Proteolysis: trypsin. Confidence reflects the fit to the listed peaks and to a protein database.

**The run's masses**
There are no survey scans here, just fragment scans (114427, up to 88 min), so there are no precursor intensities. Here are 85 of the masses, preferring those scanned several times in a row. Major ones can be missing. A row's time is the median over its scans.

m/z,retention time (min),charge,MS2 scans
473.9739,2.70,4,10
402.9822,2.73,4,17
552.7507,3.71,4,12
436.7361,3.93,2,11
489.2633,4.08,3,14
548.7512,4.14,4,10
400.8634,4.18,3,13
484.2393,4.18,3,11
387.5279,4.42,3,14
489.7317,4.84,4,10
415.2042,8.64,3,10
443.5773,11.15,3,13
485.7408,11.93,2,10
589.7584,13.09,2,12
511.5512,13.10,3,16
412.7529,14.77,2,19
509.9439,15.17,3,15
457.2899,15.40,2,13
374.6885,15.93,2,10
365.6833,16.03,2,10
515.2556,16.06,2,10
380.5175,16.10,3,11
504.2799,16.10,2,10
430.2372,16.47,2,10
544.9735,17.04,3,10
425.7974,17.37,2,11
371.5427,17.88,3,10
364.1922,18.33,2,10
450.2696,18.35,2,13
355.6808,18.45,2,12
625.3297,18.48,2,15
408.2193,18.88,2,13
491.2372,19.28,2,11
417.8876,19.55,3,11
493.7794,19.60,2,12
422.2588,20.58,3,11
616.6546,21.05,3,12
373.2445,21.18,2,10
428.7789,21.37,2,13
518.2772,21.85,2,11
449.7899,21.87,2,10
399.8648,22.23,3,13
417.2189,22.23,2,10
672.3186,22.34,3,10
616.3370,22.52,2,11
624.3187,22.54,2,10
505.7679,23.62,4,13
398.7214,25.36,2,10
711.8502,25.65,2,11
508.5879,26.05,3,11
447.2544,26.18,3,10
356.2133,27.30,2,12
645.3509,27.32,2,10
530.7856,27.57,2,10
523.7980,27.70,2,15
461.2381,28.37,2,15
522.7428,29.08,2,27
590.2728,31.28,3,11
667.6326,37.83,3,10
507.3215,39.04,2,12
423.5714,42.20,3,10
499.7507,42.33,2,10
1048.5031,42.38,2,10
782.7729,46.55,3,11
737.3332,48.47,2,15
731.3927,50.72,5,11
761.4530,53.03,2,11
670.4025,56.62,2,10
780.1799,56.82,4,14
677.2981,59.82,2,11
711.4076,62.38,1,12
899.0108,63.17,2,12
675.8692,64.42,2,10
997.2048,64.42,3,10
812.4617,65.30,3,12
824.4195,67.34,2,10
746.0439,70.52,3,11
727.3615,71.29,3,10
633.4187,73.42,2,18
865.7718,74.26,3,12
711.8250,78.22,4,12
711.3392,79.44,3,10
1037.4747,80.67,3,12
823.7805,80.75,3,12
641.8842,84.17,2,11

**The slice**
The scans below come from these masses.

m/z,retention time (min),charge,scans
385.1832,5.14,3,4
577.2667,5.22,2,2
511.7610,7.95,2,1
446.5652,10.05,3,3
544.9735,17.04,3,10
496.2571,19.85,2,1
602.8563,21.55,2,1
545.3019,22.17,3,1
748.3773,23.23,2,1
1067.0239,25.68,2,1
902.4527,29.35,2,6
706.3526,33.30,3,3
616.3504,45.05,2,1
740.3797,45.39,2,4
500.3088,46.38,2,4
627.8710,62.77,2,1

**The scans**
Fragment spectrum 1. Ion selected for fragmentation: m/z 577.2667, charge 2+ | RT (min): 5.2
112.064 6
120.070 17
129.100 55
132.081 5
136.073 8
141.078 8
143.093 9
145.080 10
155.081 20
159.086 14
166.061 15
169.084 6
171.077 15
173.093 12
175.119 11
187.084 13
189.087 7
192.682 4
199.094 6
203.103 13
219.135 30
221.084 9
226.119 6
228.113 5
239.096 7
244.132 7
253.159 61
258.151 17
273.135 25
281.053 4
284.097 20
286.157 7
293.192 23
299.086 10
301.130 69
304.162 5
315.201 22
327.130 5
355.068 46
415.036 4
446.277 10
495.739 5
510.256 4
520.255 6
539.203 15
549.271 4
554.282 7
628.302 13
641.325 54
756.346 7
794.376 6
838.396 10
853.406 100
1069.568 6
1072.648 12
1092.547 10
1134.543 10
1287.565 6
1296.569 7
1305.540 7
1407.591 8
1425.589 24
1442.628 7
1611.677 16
Candidate peptides: {"YHPDPNDPAK": 0.98}
Explained peaks:
136.073,imm. Y
273.135,a2
301.130,b2
315.201,y3
327.130,DPN internal
495.739,y9^2+
641.325,y6
756.346,y7
853.406,y8

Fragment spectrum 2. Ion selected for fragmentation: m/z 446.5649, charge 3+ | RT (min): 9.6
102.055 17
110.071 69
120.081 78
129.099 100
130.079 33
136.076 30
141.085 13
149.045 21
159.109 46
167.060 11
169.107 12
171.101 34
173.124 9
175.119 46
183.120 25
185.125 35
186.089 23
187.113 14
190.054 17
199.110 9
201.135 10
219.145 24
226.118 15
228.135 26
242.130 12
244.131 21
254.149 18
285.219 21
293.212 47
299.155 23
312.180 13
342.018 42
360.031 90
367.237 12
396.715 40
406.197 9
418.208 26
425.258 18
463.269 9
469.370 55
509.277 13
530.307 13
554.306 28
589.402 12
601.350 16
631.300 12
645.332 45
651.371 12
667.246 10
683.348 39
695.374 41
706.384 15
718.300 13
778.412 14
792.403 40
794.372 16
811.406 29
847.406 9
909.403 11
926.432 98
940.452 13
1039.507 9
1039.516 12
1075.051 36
Candidate peptides: {"LNAIDQEELHR": 0.99}
Explained peaks:
102.055,imm. E
110.071,imm. H
175.119,y1
228.135,b2
312.180,y2
425.258,y3
509.277,b5-H2O
554.306,y4
683.348,y5
794.372,y6-NH3
811.406,y6
909.403,y7-NH3
926.432,y7
1039.516,y8

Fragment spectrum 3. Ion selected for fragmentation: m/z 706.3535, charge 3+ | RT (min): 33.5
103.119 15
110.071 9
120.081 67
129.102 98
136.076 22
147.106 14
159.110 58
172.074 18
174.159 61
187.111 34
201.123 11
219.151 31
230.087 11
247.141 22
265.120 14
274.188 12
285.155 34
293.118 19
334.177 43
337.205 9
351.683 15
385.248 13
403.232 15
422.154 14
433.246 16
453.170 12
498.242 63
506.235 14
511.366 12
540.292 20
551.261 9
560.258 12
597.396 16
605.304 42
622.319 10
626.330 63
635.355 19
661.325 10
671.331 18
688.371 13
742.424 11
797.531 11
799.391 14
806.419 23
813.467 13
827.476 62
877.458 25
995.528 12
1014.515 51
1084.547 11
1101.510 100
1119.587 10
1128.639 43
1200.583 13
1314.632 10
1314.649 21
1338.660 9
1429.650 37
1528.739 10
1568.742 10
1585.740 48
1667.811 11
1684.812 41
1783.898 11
Candidate peptides: {"SVFVVGVDNVSSQQMHEVR": 0.99}
Explained peaks:
110.071,imm. H
120.081,imm. F
187.111,b2
274.188,y2
334.177,b3
403.232,y3
433.246,b4
540.292,y4
551.261,y9^2+
671.331,y5
799.391,y6
1101.510,y9
1200.583,y10
1314.632,y11
1429.650,y12
1528.739,y13
1585.740,y14
1684.812,y15
1783.898,y16
Probable second peptide in the scan: YEELASLGNM(+15.99)IR (2+), giving b3 422.154, y7 806.419, y8 877.458, y10 1119.587

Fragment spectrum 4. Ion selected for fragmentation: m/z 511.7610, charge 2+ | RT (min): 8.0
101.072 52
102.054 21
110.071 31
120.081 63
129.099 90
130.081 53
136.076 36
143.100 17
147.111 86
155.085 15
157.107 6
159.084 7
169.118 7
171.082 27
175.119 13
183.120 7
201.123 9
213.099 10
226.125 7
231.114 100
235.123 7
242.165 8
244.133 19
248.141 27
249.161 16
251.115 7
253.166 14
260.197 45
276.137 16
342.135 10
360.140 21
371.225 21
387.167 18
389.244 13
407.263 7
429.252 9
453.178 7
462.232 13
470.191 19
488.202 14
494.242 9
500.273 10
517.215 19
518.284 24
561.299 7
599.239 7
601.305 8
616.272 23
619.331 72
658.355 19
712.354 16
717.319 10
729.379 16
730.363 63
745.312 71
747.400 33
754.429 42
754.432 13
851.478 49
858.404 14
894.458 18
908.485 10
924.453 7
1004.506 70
Candidate peptides: {"QFQTEEIK": 0.99}
Explained peaks:
101.072,a1
102.054,imm. E
120.081,imm. F
147.111,y1
248.141,a2
260.197,y2
276.137,b2
360.140,TEE internal
371.225,y3-H2O
387.167,b3-NH3
389.244,y3
488.202,QTEE internal
500.273,y4-H2O
518.284,y4
616.272,b5-H2O
619.331,y5
729.379,y6-H2O
730.363,y6-NH3
745.312,b6-H2O
747.400,y6
858.404,b7-H2O
894.458,y7

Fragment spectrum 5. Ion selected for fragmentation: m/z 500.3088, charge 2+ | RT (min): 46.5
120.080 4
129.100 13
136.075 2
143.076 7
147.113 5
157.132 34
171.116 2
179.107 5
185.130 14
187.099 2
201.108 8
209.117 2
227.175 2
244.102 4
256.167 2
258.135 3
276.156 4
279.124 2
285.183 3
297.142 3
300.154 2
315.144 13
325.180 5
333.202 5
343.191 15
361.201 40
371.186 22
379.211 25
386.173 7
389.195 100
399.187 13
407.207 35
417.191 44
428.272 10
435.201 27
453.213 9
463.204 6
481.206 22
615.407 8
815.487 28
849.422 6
Candidate peptides: {"ALAELLLEK": 0.98}
Explained peaks:
147.113,y1
157.132,a2
185.130,b2
256.167,b3
276.156,y2
615.407,y5
815.487,y7

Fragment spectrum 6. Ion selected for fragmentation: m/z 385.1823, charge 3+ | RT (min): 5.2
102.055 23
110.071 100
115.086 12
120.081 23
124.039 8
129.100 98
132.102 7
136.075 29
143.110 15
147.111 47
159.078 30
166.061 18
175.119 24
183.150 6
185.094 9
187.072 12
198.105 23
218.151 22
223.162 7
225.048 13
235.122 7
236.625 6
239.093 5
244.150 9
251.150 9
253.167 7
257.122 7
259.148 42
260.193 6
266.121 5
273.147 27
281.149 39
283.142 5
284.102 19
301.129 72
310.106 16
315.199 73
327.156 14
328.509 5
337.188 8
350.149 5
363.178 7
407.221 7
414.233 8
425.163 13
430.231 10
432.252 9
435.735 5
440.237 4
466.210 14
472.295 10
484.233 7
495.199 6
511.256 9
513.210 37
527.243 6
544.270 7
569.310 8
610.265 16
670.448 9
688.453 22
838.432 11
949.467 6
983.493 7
Candidate peptides: {"YHPDPNDPAK": 0.99}
Explained peaks:
110.071,imm. H
136.075,imm. Y
147.111,y1
218.151,y2
301.129,b2
315.199,y3
350.149,HPD internal
430.231,y4
495.199,b4-H2O
513.210,b4
527.243,y5-NH3
544.270,y5
610.265,b5

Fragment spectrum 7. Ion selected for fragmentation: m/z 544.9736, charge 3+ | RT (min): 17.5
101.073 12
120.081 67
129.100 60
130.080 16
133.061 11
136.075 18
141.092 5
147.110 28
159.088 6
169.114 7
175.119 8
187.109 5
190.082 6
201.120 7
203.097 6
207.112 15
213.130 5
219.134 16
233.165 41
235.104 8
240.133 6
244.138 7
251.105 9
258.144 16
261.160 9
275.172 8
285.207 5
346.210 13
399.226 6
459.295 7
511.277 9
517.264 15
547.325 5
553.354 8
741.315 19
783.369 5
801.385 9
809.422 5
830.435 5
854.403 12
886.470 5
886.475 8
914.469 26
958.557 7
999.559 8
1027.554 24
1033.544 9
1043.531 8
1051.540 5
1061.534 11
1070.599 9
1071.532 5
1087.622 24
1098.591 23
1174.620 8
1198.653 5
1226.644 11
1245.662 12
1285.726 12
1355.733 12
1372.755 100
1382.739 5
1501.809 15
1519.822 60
Candidate peptides: {"IFSGNRPTTSILAQK": 0.99}
Explained peaks:
120.081,imm. F
147.110,y1
233.165,a2
258.144,y2-NH3
261.160,b2
275.172,y2
346.210,y3
459.295,y4
958.557,y9
1033.544,a10
1043.531,b10-H2O
1061.534,b10
1174.620,b11
1285.726,y12
1355.733,y13-NH3
1372.755,y13
1501.809,y14-H2O
1519.822,y14

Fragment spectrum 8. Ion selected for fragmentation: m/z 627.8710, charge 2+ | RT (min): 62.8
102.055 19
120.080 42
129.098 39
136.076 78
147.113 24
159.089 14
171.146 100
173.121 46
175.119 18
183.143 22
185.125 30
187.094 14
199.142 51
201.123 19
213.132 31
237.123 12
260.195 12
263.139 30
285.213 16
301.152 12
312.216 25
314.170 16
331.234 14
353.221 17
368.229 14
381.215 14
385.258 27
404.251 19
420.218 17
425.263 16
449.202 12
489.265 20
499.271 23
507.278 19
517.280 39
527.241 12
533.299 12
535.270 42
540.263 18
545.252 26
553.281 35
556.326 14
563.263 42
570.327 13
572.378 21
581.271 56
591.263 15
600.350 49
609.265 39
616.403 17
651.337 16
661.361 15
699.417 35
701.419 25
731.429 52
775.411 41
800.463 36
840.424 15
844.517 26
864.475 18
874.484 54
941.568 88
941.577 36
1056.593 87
Candidate peptides: {"VVDPLDVISGIK": 0.99}
Explained peaks:
147.113,y1
199.142,b2
260.195,y2
314.170,b3
404.251,y4
616.403,y6
731.429,y7
844.517,y8
941.568,y9
1056.593,y10

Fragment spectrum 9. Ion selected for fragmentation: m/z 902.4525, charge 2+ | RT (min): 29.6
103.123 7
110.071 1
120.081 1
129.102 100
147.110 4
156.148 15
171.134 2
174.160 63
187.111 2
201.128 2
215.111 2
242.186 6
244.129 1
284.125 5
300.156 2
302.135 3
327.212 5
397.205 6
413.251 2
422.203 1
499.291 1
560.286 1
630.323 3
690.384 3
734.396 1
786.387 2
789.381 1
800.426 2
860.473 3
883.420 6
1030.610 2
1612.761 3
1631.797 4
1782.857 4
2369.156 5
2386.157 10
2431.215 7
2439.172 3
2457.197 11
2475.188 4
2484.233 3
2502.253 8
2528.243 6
Candidate peptides: no reliable match

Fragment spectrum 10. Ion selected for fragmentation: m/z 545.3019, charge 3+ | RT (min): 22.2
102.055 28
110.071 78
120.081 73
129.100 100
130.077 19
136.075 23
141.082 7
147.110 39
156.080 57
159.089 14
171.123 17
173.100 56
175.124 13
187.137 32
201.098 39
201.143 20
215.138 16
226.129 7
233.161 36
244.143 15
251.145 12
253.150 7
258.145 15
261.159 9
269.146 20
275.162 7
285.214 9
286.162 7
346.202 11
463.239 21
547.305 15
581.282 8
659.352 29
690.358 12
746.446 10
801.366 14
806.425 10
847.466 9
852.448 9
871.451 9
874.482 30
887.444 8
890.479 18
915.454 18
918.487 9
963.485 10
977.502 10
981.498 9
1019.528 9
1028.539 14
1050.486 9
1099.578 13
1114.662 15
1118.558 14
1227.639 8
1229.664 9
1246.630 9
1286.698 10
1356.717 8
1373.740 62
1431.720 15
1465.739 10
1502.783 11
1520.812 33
Against scan 7, the neutral mass is about 0.98 Da heavier. The peaks in common include that scan's b2, y1 and y3. Shifted by that mass: scan 7's y12 to 1286.698, y13 to 1373.740, y14 to 1520.812.
Candidate peptides: {"IFSGN(+0.98)RPTTSILAQK": 0.85}
Explained peaks:
120.081,imm. F
147.110,y1
233.161,a2
258.145,y2-NH3
261.159,b2
346.202,y3
1114.662,y10
1229.664,y11
1286.698,y12
1356.717,y13-NH3
1373.740,y13
1502.783,y14-H2O
1520.812,y14

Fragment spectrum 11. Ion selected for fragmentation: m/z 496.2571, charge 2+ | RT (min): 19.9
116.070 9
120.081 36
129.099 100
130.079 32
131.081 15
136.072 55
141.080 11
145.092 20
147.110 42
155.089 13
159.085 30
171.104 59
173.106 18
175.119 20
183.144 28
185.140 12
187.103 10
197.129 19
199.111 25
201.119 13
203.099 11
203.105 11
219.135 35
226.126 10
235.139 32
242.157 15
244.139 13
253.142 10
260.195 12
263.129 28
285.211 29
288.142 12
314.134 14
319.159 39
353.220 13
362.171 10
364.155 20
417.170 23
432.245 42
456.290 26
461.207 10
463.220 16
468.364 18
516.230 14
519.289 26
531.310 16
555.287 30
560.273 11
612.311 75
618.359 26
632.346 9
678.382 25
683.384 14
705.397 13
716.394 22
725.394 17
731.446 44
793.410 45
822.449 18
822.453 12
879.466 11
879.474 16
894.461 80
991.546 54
Candidate peptides: {"PTDFVIGDK": 0.99}
Explained peaks:
120.081,imm. F
147.110,y1
199.111,b2
314.134,b3
319.159,y3
362.171,DFV internal
432.245,y4
461.207,b4
463.220,TDFV internal
531.310,y5
560.273,b5
678.382,y6
793.410,y7
894.461,y8

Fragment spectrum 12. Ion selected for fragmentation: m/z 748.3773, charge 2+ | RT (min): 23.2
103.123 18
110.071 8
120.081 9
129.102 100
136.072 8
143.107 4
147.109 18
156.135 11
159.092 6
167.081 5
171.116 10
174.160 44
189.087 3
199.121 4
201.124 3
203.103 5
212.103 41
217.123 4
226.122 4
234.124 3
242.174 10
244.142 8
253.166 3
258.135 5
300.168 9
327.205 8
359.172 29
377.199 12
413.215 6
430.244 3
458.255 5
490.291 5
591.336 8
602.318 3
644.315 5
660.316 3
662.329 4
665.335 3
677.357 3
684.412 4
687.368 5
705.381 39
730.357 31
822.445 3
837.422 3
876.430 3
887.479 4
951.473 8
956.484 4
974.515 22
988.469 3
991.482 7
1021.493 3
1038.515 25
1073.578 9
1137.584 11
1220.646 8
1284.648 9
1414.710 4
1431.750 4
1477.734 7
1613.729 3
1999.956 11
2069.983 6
Candidate peptides: {"PNFVSNM(+15.99)VTITEK": 0.99}
Explained peaks:
120.081,imm. F
129.102,y1-H2O
212.103,b2
359.172,b3
377.199,y3
490.291,y4
591.336,y5
887.479,y8-CH4SO
951.473,y8
974.515,y9-CH4SO
988.469,b9-H2O
1021.493,y9-NH3
1038.515,y9
1073.578,y10-CH4SO
1137.584,y10
1220.646,y11-CH4SO
1284.648,y11

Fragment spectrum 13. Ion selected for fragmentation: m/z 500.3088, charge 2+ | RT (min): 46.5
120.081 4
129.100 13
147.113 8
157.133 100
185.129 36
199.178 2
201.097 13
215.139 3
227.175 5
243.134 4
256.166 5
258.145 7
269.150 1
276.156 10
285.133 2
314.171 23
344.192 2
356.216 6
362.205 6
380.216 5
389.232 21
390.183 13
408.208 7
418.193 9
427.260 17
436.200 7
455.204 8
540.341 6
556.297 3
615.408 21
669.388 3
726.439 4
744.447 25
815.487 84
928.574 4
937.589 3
Same precursor as scan 5 and at about the same time. Shared peaks include scan 5's b2, b3, y1, y2, y5 and y7.
Candidate peptides: {"ALAELLLEK": 0.99}
Explained peaks:
147.113,y1
157.133,a2
185.129,b2
215.139,EL-CO internal
227.175,LL internal
243.134,EL internal
256.166,b3
258.145,y2-H2O
276.156,y2
314.171,LAE internal
356.216,ELL internal
615.408,y5
726.439,y6-H2O
744.447,y6
815.487,y7
928.574,y8

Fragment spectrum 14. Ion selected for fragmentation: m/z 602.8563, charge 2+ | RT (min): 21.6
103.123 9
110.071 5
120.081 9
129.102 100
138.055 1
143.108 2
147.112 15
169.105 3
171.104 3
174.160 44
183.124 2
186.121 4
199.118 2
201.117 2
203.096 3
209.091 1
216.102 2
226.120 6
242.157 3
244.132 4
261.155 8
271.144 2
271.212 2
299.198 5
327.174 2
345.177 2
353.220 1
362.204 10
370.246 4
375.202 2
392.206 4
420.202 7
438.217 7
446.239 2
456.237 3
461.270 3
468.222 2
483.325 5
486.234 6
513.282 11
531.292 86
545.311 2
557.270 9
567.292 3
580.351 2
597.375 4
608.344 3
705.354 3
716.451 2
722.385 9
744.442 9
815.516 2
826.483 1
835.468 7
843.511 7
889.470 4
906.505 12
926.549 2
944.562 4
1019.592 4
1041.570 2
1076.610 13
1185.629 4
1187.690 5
Candidate peptides: {"KGIAINFVTNK": 0.99}
Explained peaks:
120.081,imm. F
129.102,y1-H2O
147.112,y1
186.121,b2
244.132,y2-NH3
261.155,y2
271.212,a3
345.177,y3-NH3
353.220,b4-NH3
362.204,y3
370.246,b4
375.202,INF internal
446.239,AINF internal
461.270,y4
483.325,b5
580.351,b6-NH3
597.375,b6
608.344,y5
705.354,y6-NH3
716.451,a7
722.385,y6
744.442,b7
815.516,a8
826.483,b8-NH3
835.468,y7
843.511,b8
889.470,y8-NH3
906.505,y8
926.549,b9-H2O
944.562,b9
1019.592,y9
1041.570,b10-NH3
1076.610,y10

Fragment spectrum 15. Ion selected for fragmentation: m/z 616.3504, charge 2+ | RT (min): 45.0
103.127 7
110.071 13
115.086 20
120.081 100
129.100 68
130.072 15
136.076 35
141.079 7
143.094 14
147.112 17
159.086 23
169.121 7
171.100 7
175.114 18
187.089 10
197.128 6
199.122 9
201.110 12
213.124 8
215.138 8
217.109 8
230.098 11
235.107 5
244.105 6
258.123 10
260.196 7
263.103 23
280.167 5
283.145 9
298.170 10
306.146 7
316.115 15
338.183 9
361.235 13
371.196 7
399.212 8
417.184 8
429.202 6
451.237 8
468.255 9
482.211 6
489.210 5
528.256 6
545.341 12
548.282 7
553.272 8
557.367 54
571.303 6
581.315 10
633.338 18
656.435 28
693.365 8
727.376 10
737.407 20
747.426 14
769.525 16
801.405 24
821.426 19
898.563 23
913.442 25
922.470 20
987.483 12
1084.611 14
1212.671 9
Candidate peptides: {"FN(+0.98)AEIVPVTIK": 0.99}
Explained peaks:
120.081,imm. F
147.112,y1
235.107,a2
260.196,y2
263.103,b2
306.146,a3
316.115,N(+0.98)AE internal
429.202,N(+0.98)AEI internal
557.367,y5
656.435,y6
769.525,y7
898.563,y8
1084.611,y10

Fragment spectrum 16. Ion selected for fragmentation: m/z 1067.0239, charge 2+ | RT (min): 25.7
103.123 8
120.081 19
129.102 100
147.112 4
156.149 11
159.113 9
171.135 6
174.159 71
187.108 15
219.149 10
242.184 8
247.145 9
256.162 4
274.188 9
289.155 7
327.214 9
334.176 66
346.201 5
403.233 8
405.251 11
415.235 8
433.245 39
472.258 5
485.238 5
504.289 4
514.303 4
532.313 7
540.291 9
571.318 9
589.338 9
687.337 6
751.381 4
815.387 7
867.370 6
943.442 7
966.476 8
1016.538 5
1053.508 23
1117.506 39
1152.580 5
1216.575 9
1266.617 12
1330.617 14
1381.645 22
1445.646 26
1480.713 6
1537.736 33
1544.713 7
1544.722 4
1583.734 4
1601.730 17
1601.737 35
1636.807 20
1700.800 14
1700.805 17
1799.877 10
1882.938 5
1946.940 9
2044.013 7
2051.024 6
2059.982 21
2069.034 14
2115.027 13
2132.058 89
Relative to scan 3, the neutral mass is about 15.99 Da heavier. Recurring here: scan 3's b2, b3, b4, y2, y3 and y4. Shifted by that mass: scan 3's y6 to 815.387, y9 to 1117.506, y10 to 1216.575, y11 to 1330.617, y12 to 1445.646.
Candidate peptides: {"SVFVVGVDNVSSQQM(+15.99)HEVR": 0.99}
Explained peaks:
120.081,imm. F
159.113,a2
187.108,b2
274.188,y2
334.176,b3
403.233,y3
405.251,a4
415.235,b4-H2O
433.245,b4
514.303,b5-H2O
532.313,b5
540.291,y4
589.338,b6
751.381,y6-CH4SO
815.387,y6
943.442,y7
966.476,y8-CH4SO
1016.538,b10
1053.508,y9-CH4SO
1117.506,y9
1152.580,y10-CH4SO
1216.575,y10
1266.617,y11-CH4SO
1330.617,y11
1381.645,y12-CH4SO
1445.646,y12
1480.713,y13-CH4SO
1537.736,y14-CH4SO
1544.713,y13
1583.734,y14-H2O
1601.737,y14
1636.807,y15-CH4SO
1700.800,y15
1799.877,y16
1882.938,y17-CH4SO
1946.940,y17

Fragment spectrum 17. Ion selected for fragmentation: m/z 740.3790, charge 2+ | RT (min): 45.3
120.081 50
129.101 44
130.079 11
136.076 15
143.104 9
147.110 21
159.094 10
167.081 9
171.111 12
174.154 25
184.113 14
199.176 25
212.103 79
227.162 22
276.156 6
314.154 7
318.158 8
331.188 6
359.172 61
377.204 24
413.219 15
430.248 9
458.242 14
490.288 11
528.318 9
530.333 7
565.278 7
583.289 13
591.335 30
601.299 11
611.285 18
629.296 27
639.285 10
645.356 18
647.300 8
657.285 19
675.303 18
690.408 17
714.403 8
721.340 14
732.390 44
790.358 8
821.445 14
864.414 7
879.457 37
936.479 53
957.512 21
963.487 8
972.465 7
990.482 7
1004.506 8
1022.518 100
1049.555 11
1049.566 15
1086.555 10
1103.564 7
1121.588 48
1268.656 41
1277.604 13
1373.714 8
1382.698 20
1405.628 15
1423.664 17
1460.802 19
Relative to scan 12, this peptide measures about 16.00 Da lighter. The peaks in common include scan 12's b2, b3, y3, y4 and y5. Shifted by that mass: scan 12's y9 to 1022.518, y10 to 1121.588, y11 to 1268.656.
Candidate peptides: {"PNFVSNMVTITEK": 0.99}
Explained peaks:
120.081,imm. F
212.103,b2
276.156,y2
359.172,b3
377.204,y3
430.248,a4
458.242,b4
490.288,y4
591.335,y5
690.408,y6
790.358,b7
821.445,y7
972.465,b9-H2O
990.482,b9
1004.506,y9-H2O
1022.518,y9
1103.564,b10
1121.588,y10
1268.656,y11
1382.698,y12

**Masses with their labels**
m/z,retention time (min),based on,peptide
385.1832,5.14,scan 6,YHPDPNDPAK
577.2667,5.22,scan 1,YHPDPNDPAK
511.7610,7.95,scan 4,QFQTEEIK
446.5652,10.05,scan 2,LNAIDQEELHR
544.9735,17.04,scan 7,IFSGNRPTTSILAQK
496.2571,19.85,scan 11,PTDFVIGDK
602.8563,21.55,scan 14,KGIAINFVTNK
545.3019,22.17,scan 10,IFSGN(+0.98)RPTTSILAQK
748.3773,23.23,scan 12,PNFVSNM(+15.99)VTITEK
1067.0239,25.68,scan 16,SVFVVGVDNVSSQQM(+15.99)HEVR
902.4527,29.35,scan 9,unknown
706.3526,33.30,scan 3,SVFVVGVDNVSSQQMHEVR
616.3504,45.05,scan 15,FN(+0.98)AEIVPVTIK
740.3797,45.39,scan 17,PNFVSNMVTITEK
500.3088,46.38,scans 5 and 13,ALAELLLEK
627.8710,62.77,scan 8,VVDPLDVISGIK